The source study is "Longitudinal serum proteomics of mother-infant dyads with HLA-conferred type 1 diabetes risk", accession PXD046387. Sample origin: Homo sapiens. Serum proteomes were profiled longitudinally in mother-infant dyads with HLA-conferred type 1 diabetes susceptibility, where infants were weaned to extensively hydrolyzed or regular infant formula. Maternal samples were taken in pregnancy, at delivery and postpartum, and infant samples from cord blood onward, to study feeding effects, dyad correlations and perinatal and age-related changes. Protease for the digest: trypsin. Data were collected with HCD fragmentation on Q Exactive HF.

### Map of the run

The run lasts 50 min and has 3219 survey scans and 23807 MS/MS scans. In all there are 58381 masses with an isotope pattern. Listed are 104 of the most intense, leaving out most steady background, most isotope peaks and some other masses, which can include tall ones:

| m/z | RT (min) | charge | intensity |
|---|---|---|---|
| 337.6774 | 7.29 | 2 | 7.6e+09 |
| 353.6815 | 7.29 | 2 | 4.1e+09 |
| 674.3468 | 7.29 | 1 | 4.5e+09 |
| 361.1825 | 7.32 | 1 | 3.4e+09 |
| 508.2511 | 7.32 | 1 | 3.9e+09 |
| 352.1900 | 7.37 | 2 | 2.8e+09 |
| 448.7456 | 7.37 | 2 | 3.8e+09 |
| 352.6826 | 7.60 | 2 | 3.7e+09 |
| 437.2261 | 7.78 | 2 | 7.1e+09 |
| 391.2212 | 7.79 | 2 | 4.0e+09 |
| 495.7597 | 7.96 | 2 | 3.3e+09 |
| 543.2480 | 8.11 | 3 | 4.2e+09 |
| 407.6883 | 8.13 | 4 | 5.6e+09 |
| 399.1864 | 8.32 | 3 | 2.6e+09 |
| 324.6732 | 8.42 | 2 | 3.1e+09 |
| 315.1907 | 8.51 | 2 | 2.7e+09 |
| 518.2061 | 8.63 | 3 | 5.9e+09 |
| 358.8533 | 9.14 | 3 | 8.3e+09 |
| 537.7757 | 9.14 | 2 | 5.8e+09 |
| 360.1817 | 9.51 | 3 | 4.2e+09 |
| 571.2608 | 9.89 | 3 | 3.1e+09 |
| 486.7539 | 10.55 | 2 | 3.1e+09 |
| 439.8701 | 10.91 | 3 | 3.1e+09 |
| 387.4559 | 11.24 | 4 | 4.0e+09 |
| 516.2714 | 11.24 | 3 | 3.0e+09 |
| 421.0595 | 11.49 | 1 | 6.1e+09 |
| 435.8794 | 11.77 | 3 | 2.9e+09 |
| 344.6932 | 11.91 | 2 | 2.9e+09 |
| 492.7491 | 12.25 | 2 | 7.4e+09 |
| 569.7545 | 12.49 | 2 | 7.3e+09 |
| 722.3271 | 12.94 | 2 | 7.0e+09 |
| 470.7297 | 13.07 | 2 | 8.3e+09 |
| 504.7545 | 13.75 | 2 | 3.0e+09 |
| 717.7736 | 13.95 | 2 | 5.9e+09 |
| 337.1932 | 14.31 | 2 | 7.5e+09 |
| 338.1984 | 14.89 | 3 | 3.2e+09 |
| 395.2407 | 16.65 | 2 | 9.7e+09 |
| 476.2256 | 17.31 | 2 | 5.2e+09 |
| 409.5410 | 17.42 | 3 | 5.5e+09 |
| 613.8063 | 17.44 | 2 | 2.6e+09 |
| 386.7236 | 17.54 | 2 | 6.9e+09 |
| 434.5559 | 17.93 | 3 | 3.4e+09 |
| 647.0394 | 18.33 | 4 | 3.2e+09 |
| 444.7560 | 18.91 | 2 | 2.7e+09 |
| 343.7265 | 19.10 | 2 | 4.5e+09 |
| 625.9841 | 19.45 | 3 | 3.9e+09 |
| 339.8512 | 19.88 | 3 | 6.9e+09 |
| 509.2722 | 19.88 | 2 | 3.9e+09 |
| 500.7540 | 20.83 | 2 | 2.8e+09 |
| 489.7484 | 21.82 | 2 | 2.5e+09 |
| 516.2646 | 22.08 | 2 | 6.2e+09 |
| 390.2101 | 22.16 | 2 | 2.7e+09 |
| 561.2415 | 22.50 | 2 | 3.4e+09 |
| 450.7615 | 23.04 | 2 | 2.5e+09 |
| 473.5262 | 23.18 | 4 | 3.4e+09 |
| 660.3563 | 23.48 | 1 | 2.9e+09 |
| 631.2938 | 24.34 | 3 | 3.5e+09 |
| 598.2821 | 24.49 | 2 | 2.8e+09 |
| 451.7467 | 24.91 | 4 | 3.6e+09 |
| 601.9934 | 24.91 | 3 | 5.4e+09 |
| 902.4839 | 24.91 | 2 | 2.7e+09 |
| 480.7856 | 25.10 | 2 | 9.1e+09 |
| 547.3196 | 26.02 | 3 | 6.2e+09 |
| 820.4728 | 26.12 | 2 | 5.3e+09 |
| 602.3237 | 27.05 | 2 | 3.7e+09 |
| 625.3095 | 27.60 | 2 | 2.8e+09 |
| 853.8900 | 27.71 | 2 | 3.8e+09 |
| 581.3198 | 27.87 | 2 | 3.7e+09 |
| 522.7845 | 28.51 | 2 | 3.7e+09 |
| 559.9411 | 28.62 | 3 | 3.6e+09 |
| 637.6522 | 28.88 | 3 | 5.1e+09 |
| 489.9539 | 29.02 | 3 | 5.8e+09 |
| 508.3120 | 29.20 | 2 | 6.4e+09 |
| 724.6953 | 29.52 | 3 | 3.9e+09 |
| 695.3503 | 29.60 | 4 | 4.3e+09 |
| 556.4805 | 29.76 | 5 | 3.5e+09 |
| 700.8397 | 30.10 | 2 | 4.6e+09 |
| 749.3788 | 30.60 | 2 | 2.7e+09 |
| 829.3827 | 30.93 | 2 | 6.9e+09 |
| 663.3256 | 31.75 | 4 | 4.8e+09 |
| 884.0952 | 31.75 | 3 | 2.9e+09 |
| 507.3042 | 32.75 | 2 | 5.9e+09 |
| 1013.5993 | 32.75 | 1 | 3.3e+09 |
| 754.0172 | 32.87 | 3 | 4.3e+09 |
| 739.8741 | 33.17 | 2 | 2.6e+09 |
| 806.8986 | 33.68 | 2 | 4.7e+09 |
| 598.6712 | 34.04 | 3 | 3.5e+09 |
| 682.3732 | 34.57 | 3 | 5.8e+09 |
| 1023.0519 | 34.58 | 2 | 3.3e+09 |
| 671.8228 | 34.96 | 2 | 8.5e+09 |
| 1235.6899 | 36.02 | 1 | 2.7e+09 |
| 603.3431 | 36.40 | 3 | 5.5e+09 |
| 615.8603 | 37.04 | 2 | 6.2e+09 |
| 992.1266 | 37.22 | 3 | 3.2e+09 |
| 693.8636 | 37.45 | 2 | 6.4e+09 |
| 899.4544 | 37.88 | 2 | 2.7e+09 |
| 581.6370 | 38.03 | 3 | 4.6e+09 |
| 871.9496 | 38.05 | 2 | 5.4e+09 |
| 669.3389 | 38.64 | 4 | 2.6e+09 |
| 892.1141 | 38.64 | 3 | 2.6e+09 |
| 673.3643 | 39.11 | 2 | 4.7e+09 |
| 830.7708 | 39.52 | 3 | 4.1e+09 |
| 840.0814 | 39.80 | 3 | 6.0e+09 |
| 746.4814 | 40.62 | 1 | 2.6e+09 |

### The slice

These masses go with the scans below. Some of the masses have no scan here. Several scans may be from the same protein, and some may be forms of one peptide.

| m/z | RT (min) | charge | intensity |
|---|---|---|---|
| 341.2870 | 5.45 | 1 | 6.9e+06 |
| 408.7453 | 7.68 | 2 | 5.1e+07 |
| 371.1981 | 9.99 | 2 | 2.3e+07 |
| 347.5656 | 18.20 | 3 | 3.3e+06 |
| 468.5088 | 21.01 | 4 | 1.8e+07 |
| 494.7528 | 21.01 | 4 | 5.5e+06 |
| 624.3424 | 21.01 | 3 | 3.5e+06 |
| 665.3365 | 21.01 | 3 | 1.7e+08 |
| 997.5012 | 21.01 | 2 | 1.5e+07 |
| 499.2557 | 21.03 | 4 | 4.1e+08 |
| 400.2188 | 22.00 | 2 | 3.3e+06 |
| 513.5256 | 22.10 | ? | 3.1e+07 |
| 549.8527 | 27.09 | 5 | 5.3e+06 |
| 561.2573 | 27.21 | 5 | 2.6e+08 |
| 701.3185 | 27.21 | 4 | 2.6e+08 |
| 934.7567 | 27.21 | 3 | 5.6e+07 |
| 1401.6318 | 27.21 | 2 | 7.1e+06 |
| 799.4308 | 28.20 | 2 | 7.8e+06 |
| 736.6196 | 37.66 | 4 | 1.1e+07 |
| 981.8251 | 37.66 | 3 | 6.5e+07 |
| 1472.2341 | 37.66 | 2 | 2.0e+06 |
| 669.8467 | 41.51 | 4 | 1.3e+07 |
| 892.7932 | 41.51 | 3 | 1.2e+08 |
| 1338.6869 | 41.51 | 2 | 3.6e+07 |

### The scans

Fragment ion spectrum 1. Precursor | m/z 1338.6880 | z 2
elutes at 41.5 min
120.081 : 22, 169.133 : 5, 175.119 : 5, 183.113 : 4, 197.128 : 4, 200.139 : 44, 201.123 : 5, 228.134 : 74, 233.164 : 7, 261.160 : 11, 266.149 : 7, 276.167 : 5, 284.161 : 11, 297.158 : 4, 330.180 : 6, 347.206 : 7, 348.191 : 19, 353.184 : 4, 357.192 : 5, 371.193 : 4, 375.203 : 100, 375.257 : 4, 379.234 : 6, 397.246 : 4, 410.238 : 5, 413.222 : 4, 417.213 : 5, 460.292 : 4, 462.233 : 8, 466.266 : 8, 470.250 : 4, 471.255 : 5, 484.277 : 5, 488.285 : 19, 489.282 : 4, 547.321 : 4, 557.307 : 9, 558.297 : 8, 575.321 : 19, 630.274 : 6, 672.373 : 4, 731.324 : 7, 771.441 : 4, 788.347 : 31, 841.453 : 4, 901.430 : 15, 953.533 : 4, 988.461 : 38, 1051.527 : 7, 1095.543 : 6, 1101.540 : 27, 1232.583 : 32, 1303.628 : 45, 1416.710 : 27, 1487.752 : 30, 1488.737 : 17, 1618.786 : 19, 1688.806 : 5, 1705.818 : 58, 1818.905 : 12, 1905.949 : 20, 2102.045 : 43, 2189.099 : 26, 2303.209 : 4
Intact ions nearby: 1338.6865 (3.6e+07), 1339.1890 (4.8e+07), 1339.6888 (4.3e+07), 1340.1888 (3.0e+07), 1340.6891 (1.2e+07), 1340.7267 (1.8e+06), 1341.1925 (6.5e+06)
Fragment annotation:
175.12 → y1 +R
276.17 → y2 +T
413.22 → y3 +H
470.25 → y4 +G
630.27 → y5 +C(+57.02)
731.32 → y6 +T
788.35 → y7 +G
901.43 → y8 +L
988.46 → y9 +S
1101.54 → y10 +L
1232.58 → y11 +M
1303.63 → y12 +A
1416.71 → y13 +L
1487.75 → y14 +A
1618.79 → y15 +M
1705.82 → y16 +S
1818.91 → y17 +I
1905.95 → y18 +S
2102.05 → y20 +PV
1051.53 → y20^2
2189.10 → y21 +S
228.13 → b2 +NI
375.20 → b3 +F
488.29 → b4 +I
575.32 → b5 +S
672.37 → b6 +P
771.44 → b7 +V
1688.81 → y16-NH3
357.19 → b3-H2O
471.26 → b4-NH3
557.31 → b5-H2O
558.30 → b5-NH3
841.45 → b8-NH3
953.53 → b9-H2O
200.14 → a2
347.21 → a3
460.29 → a4
547.32 → a5
169.13 → int. PV-CO
183.11 → int. IS-H2O
197.13 → int. PV
201.12 → int. IS
233.16 → int. IF-CO
261.16 → int. IF
266.15 → int. SPV-H2O
284.16 → int. SPV
330.18 → int. FIS-H2O
348.19 → int. FIS
371.19 → int. SPVS
397.25 → int. ISPV
484.28 → int. PVSIS
120.08 → immonium F
Rank 1: NIFISPVSISMALAMLSLGTC(+57.02)GHTR - confident

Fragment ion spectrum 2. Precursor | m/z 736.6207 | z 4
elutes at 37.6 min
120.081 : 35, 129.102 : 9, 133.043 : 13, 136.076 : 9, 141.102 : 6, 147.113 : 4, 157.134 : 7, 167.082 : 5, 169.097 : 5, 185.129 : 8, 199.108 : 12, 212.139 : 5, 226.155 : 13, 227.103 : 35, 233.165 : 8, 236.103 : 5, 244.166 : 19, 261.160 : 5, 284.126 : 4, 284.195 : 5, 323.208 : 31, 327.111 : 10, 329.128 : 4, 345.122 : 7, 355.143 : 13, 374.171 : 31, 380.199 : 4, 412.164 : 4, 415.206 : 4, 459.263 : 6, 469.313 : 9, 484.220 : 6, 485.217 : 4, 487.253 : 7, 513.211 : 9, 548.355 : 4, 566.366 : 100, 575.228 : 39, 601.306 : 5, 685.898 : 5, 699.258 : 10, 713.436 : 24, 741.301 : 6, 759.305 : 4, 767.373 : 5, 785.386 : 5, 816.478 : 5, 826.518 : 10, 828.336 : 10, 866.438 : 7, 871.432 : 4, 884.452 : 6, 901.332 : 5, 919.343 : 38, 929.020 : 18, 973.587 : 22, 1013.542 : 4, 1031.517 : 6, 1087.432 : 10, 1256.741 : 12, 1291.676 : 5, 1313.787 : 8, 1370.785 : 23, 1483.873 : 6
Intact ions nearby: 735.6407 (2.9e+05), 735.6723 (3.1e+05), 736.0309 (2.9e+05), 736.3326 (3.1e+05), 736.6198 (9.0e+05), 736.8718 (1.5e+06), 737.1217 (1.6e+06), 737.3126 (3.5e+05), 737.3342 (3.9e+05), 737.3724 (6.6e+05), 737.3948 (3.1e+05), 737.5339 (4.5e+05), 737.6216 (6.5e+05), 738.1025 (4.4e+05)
Fragment annotation:
147.11 → y1 +K
244.17 → y2 +P
469.31 → y4 +PK
566.37 → y5 +P
713.44 → y6 +F
826.52 → y7 +L
973.59 → y8 +F
1256.74 → y11 +PSV
1370.79 → y13 +GG
685.90 → y13^2
1483.87 → y14 +L
929.02 → y17^2 +PEF
575.23 → b5
919.34 → b8 +PSC(+57.02)
1087.43 → b10 +PA
129.10 → y1-H2O
226.16 → y2-H2O
741.30 → b7-H2O
901.33 → b8-H2O
141.10 → int. PA-CO
169.10 → int. PA
199.11 → int. PE-CO
227.10 → int. PE
233.17 → int. FL-CO
261.16 → int. FL
323.21 → int. PPK
327.11 → int. C(+57.02)PS-H2O
329.13 → int. C(+57.02)PA
345.12 → int. C(+57.02)PS
355.14 → int. PPC(+57.02)
374.17 → int. PEF
412.16 → int. GPPC(+57.02)
487.25 → int. PEFL
513.21 → int. PSC(+57.02)PA
699.26 → int. PPC(+57.02)PSC(+57.02)
120.08 → immonium F
133.04 → immonium C(cam)
136.08 → immonium Y
Rank 1: YGPPC(+57.02)PSC(+57.02)PAPEFLGGPSVFLFPPKPK - confident

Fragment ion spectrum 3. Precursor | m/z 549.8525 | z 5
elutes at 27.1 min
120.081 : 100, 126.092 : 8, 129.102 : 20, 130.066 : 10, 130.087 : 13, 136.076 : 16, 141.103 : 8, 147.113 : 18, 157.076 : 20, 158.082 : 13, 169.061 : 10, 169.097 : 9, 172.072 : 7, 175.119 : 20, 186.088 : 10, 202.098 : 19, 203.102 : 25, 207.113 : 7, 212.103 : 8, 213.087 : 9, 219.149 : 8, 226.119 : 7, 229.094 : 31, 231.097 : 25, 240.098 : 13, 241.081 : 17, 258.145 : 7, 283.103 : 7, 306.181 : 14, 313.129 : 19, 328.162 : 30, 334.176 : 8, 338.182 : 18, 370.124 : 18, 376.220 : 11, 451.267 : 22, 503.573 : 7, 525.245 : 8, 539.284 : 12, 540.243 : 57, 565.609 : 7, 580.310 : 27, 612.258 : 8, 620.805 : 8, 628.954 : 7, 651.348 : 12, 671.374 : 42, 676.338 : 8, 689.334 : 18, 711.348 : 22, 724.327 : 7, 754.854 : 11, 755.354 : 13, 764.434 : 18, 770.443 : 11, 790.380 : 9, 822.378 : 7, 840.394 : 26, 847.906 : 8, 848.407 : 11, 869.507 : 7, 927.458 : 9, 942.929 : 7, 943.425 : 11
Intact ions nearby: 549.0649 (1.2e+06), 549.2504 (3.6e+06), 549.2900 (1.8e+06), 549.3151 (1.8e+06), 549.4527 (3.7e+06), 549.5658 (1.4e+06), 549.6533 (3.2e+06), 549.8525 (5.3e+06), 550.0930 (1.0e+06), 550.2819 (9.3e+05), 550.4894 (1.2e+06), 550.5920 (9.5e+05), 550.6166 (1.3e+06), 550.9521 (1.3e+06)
Fragment annotation:
147.11 → y1 +K
376.22 → y3 +TQ
539.28 → y4 +Y
676.34 → y5 +H
226.12 → y5^3
790.38 → y6 +N
620.81 → y10^2
689.33 → y11^2 +H
754.85 → y12^2 +M
503.57 → y12^3
847.91 → y14^2 +SV
565.61 → y14^3
942.93 → y16^2 +SC
628.95 → y16^3
129.10 → y1-H2O
130.09 → y1-NH3
258.15 → y2-NH3
334.18 → int. VFS
120.08 → immonium F
136.08 → immonium Y
755.35 → y12^2 isotope
848.41 → y14^2 isotope
943.43 → y16^2 isotope
Rank 1: WQEGNVFSCSVMHEALHNHYTQK - confident

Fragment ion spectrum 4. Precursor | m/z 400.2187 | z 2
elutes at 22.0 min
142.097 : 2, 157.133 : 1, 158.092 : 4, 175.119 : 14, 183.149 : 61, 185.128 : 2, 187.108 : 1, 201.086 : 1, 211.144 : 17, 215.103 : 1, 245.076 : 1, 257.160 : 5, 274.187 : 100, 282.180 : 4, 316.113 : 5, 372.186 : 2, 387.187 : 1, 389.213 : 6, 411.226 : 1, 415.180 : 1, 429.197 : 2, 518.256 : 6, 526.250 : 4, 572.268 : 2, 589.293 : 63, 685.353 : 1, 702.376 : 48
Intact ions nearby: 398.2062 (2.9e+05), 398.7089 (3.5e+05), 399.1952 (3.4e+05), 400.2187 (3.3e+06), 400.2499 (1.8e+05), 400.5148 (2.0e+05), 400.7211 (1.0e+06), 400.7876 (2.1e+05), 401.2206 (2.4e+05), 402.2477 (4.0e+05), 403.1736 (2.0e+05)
Fragment annotation:
175.12 → y1 +R
274.19 → y2 +V
389.21 → y3 +D
518.26 → y4 +E
589.29 → y5 +A
702.38 → y6 +L
211.14 → b2 +PL
282.18 → b3 +A
411.23 → b4 +E
526.25 → b5 +D
158.09 → y1-NH3
257.16 → y2-NH3
372.19 → y3-NH3
572.27 → y5-NH3
685.35 → y6-NH3
183.15 → a2
157.13 → int. LA-CO
185.13 → int. LA
187.11 → int. DV-CO
201.09 → int. AE
215.10 → int. DV
245.08 → int. ED
316.11 → int. AED
415.18 → int. AEDV
429.20 → int. LAED
Rank 1: PLAEDVR - confident

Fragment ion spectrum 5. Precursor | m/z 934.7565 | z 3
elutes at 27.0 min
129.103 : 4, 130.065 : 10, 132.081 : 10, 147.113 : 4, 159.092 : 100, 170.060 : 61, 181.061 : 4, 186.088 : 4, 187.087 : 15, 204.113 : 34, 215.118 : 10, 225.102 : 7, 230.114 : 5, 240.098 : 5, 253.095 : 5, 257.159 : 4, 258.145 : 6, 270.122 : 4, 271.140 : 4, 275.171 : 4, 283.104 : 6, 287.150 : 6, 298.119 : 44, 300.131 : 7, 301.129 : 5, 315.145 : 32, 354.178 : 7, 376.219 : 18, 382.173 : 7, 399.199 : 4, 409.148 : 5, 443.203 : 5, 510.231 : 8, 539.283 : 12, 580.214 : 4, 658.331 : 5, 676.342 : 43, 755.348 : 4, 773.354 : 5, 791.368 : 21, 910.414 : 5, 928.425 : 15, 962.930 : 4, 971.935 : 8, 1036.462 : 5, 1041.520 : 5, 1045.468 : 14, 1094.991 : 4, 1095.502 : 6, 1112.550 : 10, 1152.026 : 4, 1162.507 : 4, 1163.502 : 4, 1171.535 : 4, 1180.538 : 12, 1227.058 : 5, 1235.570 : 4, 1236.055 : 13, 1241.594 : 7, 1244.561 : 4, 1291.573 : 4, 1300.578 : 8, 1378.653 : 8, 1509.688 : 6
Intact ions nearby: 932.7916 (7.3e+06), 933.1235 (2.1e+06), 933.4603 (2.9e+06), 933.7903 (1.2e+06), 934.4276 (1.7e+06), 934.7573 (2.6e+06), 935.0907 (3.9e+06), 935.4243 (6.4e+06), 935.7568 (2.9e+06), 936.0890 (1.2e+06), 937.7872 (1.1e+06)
Relative to scan 3, this peptide measures about 57.02 Da heavier. Shared peaks include that scan's y1, y3, y4 and y5.
Fragment annotation:
147.11 → y1 +K
275.17 → y2 +Q
376.22 → y3 +T
539.28 → y4 +Y
676.34 → y5 +H
1244.56 → y21^2
315.15 → b2 +WQ
129.10 → y1-H2O
257.16 → y2-H2O
258.15 → y2-NH3
658.33 → y5-H2O
773.35 → y6-NH3
910.41 → y7-NH3
962.93 → y16-NH3^2
1036.46 → y17-NH3^2
1171.54 → y20-NH3^2
1236.06 → y21-NH3^2
298.12 → b2-NH3
287.15 → a2
230.11 → int. TQ
271.14 → int. GNV
301.13 → int. HY
159.09 → immonium W
Rank 1: WQEGNVFSC(+57.02)SVMHEALHNHYTQK - fairly confident

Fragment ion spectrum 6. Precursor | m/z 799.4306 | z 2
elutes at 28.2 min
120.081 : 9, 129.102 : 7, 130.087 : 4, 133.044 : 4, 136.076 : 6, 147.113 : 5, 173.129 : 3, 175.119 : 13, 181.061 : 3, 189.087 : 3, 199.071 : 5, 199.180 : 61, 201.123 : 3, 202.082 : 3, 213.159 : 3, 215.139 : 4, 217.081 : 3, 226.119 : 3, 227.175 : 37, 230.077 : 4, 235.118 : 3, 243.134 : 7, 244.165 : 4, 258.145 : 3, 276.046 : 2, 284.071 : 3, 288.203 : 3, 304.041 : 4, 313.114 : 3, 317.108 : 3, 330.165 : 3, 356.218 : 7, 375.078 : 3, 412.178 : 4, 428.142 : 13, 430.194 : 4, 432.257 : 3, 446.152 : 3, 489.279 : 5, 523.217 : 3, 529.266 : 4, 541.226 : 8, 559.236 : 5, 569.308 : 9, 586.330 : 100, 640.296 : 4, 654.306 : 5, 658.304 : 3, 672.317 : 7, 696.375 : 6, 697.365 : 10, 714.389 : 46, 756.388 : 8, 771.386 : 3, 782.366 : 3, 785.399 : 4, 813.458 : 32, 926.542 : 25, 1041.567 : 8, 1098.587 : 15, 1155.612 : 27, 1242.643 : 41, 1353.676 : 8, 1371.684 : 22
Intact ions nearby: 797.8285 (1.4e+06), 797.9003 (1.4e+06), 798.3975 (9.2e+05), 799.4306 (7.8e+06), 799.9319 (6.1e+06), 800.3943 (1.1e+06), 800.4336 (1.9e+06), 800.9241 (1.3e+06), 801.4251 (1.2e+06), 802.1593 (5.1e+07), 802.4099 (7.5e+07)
Fragment annotation:
175.12 → y1 +R
288.20 → y2 +L
432.26 → y4 +GS
489.28 → y5 +G
586.33 → y6 +P
714.39 → y7 +Q
813.46 → y8 +V
926.54 → y9 +L
213.16 → b2 +LV
672.32 → b7
785.40 → b8 +L
569.31 → y6-NH3
696.38 → y7-H2O
697.37 → y7-NH3
654.31 → b7-H2O
173.13 → int. SL-CO
189.09 → int. ES-CO
199.07 → int. ES-H2O
201.12 → int. SL
202.08 → int. GGS
217.08 → int. ES
226.12 → int. QP
258.15 → int. GSL
Rank 1: LVESGEGLVQPGGSLR - confident

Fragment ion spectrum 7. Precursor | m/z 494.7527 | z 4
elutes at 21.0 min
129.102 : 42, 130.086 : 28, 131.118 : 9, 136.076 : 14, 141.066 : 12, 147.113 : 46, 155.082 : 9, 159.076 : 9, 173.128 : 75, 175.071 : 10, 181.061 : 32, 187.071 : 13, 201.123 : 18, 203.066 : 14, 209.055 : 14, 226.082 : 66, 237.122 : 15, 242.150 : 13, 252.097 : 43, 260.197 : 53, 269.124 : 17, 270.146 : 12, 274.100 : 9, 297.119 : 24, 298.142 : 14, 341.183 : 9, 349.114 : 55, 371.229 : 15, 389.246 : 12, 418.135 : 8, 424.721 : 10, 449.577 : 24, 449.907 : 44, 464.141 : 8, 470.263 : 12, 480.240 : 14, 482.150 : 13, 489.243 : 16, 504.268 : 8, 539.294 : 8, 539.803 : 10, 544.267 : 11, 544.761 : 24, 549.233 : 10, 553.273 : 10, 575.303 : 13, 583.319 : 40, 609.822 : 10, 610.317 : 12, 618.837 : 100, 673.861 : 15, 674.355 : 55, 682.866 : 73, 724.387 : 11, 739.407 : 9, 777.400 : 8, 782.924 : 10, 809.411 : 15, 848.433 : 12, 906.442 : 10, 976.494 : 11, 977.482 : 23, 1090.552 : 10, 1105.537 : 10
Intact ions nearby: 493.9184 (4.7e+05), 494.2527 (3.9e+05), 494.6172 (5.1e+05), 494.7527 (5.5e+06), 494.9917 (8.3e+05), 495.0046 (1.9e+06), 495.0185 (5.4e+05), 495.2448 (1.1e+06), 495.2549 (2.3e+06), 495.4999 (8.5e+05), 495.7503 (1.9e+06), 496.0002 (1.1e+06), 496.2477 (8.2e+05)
Fragment annotation:
147.11 → y1 +K
260.20 → y2 +L
504.27 → y4 +DE
575.30 → y5 +A
809.41 → y7 +PH
539.80 → y9^2 +LR
583.32 → y10^2 +S
618.84 → y11^2 +A
682.87 → y12^2 +Q
739.41 → y13^2 +L
782.92 → y14^2 +S
226.08 → b2 +(-18.01)-EN
297.12 → b3 +A
129.10 → y1-H2O
130.09 → y1-NH3
371.23 → y3-H2O
673.86 → y12-H2O^2
674.36 → y12-NH3^2
209.06 → b2-NH3
482.15 → b5-NH3
906.44 → b17-H2O^2
269.12 → a3
141.07 → int. AS-H2O
159.08 → int. AS
173.13 → int. SL-CO
175.07 → int. DS-CO
187.07 → int. AD
201.12 → int. SL
203.07 → int. DS
242.15 → int. LQ
274.10 → int. ADS
Rank 1: (-18.01)-ENADSLQASLRPHADELK - leaning

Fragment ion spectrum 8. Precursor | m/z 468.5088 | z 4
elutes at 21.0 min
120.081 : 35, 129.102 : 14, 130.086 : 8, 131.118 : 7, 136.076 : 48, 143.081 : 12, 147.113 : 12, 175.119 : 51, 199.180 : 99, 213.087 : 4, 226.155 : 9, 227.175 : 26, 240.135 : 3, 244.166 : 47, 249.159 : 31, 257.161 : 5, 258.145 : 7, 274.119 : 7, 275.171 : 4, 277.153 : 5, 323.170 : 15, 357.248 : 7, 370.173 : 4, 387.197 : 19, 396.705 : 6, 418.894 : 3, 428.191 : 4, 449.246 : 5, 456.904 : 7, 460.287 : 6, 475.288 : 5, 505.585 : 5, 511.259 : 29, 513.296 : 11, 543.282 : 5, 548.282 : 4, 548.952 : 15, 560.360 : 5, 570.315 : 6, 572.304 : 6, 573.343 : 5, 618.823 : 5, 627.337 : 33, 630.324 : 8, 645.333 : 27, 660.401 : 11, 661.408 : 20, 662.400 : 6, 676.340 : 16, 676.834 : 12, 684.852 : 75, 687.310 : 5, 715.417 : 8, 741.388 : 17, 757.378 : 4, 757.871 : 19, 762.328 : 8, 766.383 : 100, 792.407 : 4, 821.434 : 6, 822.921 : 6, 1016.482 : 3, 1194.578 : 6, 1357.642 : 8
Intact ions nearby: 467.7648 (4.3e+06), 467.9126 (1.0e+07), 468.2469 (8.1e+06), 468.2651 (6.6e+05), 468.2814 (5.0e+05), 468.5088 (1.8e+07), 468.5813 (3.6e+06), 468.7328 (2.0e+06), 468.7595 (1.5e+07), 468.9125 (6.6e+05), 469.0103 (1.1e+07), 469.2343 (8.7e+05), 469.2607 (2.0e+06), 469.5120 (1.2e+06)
Fragment annotation:
175.12 → y1 +R
387.20 → y3 +PD
741.39 → y7
449.25 → y8^2 +R
513.30 → y9^2 +K
570.32 → y10^2 +N
627.34 → y11^2 +N
684.85 → y12^2 +D
456.90 → y12^3
766.38 → y13^2 +Y
511.26 → y13^3
822.92 → y14^2 +I
548.95 → y14^3
227.18 → b2 +LL
370.17 → y3-NH3
618.82 → y11-NH3^2
676.34 → y12-NH3^2
757.38 → y13-H2O^2
757.87 → y13-NH3^2
199.18 → a2
213.09 → int. PD
240.14 → int. SGI-H2O
249.16 → int. IY-CO
258.15 → int. SGI
277.15 → int. IY
136.08 → immonium Y
Rank 1: LLIYDNNKRPSGIPDR - confident

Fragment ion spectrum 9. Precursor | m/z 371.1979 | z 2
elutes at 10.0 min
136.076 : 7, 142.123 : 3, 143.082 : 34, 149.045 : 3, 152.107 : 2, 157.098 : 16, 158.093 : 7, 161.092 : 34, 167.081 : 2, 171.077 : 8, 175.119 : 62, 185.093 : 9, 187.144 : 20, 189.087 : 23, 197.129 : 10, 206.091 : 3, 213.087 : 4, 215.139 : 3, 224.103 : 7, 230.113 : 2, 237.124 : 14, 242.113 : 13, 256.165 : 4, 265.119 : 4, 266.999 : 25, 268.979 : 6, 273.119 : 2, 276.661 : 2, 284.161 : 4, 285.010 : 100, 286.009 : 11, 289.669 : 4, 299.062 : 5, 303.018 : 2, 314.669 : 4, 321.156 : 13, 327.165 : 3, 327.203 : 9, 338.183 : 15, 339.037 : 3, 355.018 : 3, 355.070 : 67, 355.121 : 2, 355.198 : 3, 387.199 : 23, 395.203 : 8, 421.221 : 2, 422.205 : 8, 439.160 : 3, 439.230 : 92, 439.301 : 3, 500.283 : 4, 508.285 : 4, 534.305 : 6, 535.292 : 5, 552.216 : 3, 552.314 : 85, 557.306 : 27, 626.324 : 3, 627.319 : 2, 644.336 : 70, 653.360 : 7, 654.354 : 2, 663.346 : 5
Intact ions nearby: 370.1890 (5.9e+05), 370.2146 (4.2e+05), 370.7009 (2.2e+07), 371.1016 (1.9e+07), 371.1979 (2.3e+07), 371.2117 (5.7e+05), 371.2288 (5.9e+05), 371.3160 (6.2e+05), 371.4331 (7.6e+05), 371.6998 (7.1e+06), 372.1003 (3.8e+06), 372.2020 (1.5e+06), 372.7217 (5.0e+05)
Fragment annotation:
175.12 → y1 +R
387.20 → y3 +PD
500.28 → y4 +I
557.31 → y5 +G
644.34 → y6 +S
185.09 → b2 +PS
242.11 → b3 +G
355.20 → b4 +I
158.09 → y1-NH3
273.12 → y2-NH3
626.32 → y6-H2O
167.08 → b2-H2O
224.10 → b3-H2O
157.10 → a2
327.20 → a4
Rank 1: PSGIPDR - confident

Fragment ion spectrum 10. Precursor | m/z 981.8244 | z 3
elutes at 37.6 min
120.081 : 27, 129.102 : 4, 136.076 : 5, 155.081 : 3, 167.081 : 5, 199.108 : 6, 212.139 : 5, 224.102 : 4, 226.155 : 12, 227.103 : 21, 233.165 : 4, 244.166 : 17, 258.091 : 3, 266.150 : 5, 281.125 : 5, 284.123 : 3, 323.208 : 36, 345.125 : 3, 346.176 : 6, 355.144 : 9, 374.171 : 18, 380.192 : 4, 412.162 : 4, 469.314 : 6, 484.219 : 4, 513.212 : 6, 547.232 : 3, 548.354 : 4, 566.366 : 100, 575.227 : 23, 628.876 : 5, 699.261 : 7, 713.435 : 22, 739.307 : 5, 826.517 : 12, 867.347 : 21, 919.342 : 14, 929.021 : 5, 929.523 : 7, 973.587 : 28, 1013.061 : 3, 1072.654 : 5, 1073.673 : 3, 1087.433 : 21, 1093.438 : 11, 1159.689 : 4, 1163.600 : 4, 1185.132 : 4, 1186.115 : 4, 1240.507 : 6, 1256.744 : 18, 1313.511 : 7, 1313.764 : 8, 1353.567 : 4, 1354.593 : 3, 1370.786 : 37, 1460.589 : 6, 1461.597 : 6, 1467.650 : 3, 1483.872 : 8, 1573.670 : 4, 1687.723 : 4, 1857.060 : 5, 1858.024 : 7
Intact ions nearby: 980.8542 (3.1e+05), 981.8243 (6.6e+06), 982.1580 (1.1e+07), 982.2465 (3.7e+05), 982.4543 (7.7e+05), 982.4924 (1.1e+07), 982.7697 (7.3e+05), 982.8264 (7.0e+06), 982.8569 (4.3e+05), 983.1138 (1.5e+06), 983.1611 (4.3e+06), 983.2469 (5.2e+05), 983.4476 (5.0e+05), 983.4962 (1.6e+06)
The same neutral mass as scan 2, in a different charge state and at about the same time. Recurring here: that scan's y5, y6, y7, y8, y11, y13, y14 and y17^2.
Fragment annotation:
244.17 → y2 +PK
469.31 → y4 +PK
566.37 → y5 +P
713.44 → y6 +F
826.52 → y7 +L
973.59 → y8 +F
1072.65 → y9 +V
1159.69 → y10 +S
1256.74 → y11 +P
628.88 → y11^2
1313.76 → y12 +G
1370.79 → y13 +G
1483.87 → y14 +L
929.02 → y17^2 +PEF
1013.06 → y19^2 +PA
1185.13 → y22^2 +PSC(+57.02)
575.23 → b5
919.34 → b8 +PSC(+57.02)
1087.43 → b10 +PA
1460.59 → b13 +PEF
1573.67 → b14 +L
1687.72 → b16 +GG
129.10 → y1-H2O
226.16 → y2-H2O
547.23 → a5
155.08 → int. GP
199.11 → int. PE-CO
227.10 → int. PE
258.09 → int. PC(+57.02)
266.15 → int. PAP
323.21 → int. PPK
345.13 → int. C(+57.02)PS
355.14 → int. PPC(+57.02)
374.17 → int. PEF
412.16 → int. GPPC(+57.02)
513.21 → int. PSC(+57.02)PA
699.26 → int. PPC(+57.02)PSC(+57.02)
120.08 → immonium F
136.08 → immonium Y
929.52 → y17^2 isotope
1461.60 → b13 isotope
Rank 1: YGPPC(+57.02)PSC(+57.02)PAPEFLGGPSVFLFPPKPK - confident

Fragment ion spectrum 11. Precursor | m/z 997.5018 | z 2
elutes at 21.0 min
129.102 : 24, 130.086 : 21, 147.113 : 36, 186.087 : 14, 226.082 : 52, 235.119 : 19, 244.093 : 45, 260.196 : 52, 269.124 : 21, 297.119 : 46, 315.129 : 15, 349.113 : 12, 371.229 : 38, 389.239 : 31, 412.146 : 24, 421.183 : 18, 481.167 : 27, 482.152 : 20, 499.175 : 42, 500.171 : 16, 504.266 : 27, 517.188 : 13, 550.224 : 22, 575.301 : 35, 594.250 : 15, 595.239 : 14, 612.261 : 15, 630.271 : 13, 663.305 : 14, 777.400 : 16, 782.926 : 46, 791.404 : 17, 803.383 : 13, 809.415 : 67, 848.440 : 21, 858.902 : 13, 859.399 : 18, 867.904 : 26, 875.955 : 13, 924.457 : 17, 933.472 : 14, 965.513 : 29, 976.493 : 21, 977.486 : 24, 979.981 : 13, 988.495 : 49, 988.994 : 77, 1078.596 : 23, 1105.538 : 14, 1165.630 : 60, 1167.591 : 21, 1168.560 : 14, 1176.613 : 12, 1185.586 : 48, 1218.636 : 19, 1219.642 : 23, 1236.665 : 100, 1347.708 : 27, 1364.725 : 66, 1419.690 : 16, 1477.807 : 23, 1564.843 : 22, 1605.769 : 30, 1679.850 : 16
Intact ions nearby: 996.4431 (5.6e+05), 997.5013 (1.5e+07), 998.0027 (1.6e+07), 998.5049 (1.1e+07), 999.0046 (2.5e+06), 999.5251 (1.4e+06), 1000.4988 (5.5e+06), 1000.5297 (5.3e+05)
Fragment annotation:
147.11 → y1 +K
260.20 → y2 +L
389.24 → y3 +E
504.27 → y4 +D
575.30 → y5 +A
809.42 → y7 +PH
965.51 → y8 +R
1078.60 → y9 +L
1165.63 → y10 +S
1236.67 → y11 +A
1364.73 → y12 +Q
1477.81 → y13 +L
1564.84 → y14 +S
782.93 → y14^2
875.96 → y16^2 +AD
244.09 → b2 +EN
315.13 → b3 +A
517.19 → b5 +DS
630.27 → b6 +L
1185.59 → b11
1419.69 → b13 +PH
1605.77 → b15 +AD
803.38 → b15^2
867.90 → b16^2 +E
129.10 → y1-H2O
130.09 → y1-NH3
371.23 → y3-H2O
791.40 → y7-H2O
1219.64 → y11-NH3
1347.71 → y12-NH3
226.08 → b2-H2O
297.12 → b3-H2O
412.15 → b4-H2O
499.18 → b5-H2O
612.26 → b6-H2O
1168.56 → b11-NH3
858.90 → b16-H2O^2
859.40 → b16-NH3^2
988.50 → prec-H2O^2
988.99 → prec-NH3^2
186.09 → int. NA
235.12 → int. PH
421.18 → int. PHAD
550.22 → int. PHADE
663.31 → int. PHADEL
Rank 1: ENADSLQASLRPHADELK - confident

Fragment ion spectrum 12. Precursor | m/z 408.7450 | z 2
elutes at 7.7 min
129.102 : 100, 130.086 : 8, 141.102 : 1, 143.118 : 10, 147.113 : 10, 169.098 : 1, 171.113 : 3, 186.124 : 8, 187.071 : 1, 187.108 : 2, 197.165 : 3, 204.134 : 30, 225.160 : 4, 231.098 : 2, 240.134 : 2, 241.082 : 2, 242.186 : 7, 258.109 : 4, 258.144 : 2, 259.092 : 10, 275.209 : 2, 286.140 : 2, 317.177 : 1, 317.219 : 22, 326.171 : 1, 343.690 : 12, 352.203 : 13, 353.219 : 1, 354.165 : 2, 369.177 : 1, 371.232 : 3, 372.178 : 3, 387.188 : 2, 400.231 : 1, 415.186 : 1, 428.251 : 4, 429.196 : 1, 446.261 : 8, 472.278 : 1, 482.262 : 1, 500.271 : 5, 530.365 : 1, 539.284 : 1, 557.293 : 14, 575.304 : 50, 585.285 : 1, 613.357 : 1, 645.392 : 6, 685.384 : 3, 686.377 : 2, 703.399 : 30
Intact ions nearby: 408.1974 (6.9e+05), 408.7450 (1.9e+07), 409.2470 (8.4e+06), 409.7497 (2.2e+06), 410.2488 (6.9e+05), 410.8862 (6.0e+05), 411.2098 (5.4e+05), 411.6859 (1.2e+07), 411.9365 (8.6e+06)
Fragment annotation:
147.11 → y1 +K
204.13 → y2 +G
317.22 → y3 +I
446.26 → y4 +E
575.30 → y5 +E
703.40 → y6 +K
352.20 → y6^2
242.19 → b2 +LK
371.23 → b3 +E
500.27 → b4 +E
613.36 → b5 +I
129.10 → y1-H2O
130.09 → y1-NH3
186.12 → y2-H2O
187.11 → y2-NH3
428.25 → y4-H2O
557.29 → y5-H2O
685.38 → y6-H2O
686.38 → y6-NH3
343.69 → y6-NH3^2
225.16 → b2-NH3
353.22 → b3-H2O
482.26 → b4-H2O
472.28 → a4
400.23 → prec-NH3^2
143.12 → int. IG-CO
171.11 → int. IG
231.10 → int. EE-CO
240.13 → int. KE-H2O
241.08 → int. EE-H2O
258.14 → int. KE
259.09 → int. EE
354.17 → int. EEI-H2O
369.18 → int. KEE-H2O
372.18 → int. EEI
387.19 → int. KEE
429.20 → int. EEIG
Rank 1: LKEEIGK - confident

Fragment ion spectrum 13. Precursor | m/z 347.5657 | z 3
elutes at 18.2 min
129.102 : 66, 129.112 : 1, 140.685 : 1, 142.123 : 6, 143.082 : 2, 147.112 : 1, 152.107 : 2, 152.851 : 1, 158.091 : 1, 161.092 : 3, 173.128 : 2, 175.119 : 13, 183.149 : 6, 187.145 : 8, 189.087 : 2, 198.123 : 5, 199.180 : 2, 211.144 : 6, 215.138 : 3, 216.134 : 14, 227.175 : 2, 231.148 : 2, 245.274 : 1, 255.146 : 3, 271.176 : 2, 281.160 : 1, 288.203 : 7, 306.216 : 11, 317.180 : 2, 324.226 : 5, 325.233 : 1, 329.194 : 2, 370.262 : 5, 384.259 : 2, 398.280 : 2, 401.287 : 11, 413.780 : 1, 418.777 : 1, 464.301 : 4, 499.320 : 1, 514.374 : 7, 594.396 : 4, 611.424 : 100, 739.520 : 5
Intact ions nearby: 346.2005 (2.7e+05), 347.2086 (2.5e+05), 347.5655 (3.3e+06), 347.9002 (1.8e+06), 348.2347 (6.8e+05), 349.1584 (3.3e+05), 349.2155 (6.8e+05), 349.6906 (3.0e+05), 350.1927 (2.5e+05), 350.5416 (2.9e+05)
Fragment annotation:
175.12 → y1 +R
288.20 → y2 +L
401.29 → y3 +I
514.37 → y4 +I
611.42 → y5 +P
306.22 → y5^2
739.52 → y6 +K
370.26 → y6^2
413.78 → y7^2 +S
464.30 → y8^2 +T
215.14 → b2 +LT
158.09 → y1-NH3
271.18 → y2-NH3
384.26 → y3-NH3
594.40 → y5-NH3
187.15 → a2
161.09 → int. TS-CO
183.15 → int. PI-CO
189.09 → int. TS
198.12 → int. SK-H2O
199.18 → int. II-CO
211.14 → int. PI
216.13 → int. SK
227.18 → int. II
317.18 → int. TSK
324.23 → int. PII
129.11 → immonium R
Rank 1: LTSKPIILR - confident

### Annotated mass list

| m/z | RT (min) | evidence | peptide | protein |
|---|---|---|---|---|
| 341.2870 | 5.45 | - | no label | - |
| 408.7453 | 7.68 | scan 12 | LKEEIGK | APOA4 (or a close relative) |
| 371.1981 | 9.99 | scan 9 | PSGIPDR | IGLV1-51 (or a close relative) |
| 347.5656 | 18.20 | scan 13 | LTSKPIILR | SERPINA6 |
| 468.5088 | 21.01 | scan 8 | LLIYDNNKRPSGIPDR | IGLV1-51 |
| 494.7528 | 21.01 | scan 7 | (-18.01)-ENADSLQASLRPHADELK (uncertain) | APOA4, if the peptide is right |
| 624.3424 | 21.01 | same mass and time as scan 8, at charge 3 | LLIYDNNKRPSGIPDR | IGLV1-51 |
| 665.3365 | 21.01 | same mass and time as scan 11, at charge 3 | ENADSLQASLRPHADELK | APOA4 |
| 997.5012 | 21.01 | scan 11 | ENADSLQASLRPHADELK | APOA4 |
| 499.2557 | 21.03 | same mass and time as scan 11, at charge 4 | ENADSLQASLRPHADELK | APOA4 |
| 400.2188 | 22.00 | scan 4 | PLAEDVR | APOA4 |
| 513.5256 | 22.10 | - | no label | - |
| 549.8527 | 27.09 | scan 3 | WQEGNVFSCSVMHEALHNHYTQK | IGHG4 |
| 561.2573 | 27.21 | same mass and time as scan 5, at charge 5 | WQEGNVFSC(+57.02)SVMHEALHNHYTQK | IGHG4 |
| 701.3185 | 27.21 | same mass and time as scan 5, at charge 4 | WQEGNVFSC(+57.02)SVMHEALHNHYTQK | IGHG4 |
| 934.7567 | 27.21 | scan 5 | WQEGNVFSC(+57.02)SVMHEALHNHYTQK | IGHG4 |
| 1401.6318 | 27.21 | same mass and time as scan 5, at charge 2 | WQEGNVFSC(+57.02)SVMHEALHNHYTQK | IGHG4 |
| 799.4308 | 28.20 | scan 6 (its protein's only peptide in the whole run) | LVESGEGLVQPGGSLR | IGHV3-64 (rests on one peptide) |
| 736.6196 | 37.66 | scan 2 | YGPPC(+57.02)PSC(+57.02)PAPEFLGGPSVFLFPPKPK | IGHG4 |
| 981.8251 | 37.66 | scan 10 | YGPPC(+57.02)PSC(+57.02)PAPEFLGGPSVFLFPPKPK | IGHG4 |
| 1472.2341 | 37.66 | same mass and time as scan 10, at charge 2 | YGPPC(+57.02)PSC(+57.02)PAPEFLGGPSVFLFPPKPK | IGHG4 |
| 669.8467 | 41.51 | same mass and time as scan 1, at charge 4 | NIFISPVSISMALAMLSLGTC(+57.02)GHTR | SERPINA6 |
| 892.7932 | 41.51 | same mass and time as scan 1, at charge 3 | NIFISPVSISMALAMLSLGTC(+57.02)GHTR | SERPINA6 |
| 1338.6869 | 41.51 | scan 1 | NIFISPVSISMALAMLSLGTC(+57.02)GHTR | SERPINA6 |

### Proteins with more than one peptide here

- Scans 1 and 13: 2 peptides of Corticosteroid-binding globulin (SERPINA6, P08185). These scans cover residues 62-86 and 370-378 of its 405 residues.
- Scans 2, 3, 5 and 10: 2 peptides of Immunoglobulin heavy constant gamma 4 (IGHG4, P01861). These scans cover residues 102-128 and 297-319 of its 396 residues.
- Scans 4, 11 and 12: 3 peptides of Apolipoprotein A-IV (APOA4, P06727). These scans cover residues 98-104, 170-187 and 269-275 of its 396 residues. 1 of the peptides could also come from a close relative. Scan 7 may belong here too.
- Scans 8 and 9: 2 peptides of Immunoglobulin lambda variable 1-51 (IGLV1-51, P01701). These scans cover residues 66-81 of its 117 residues. 1 of the peptides could also come from a close relative.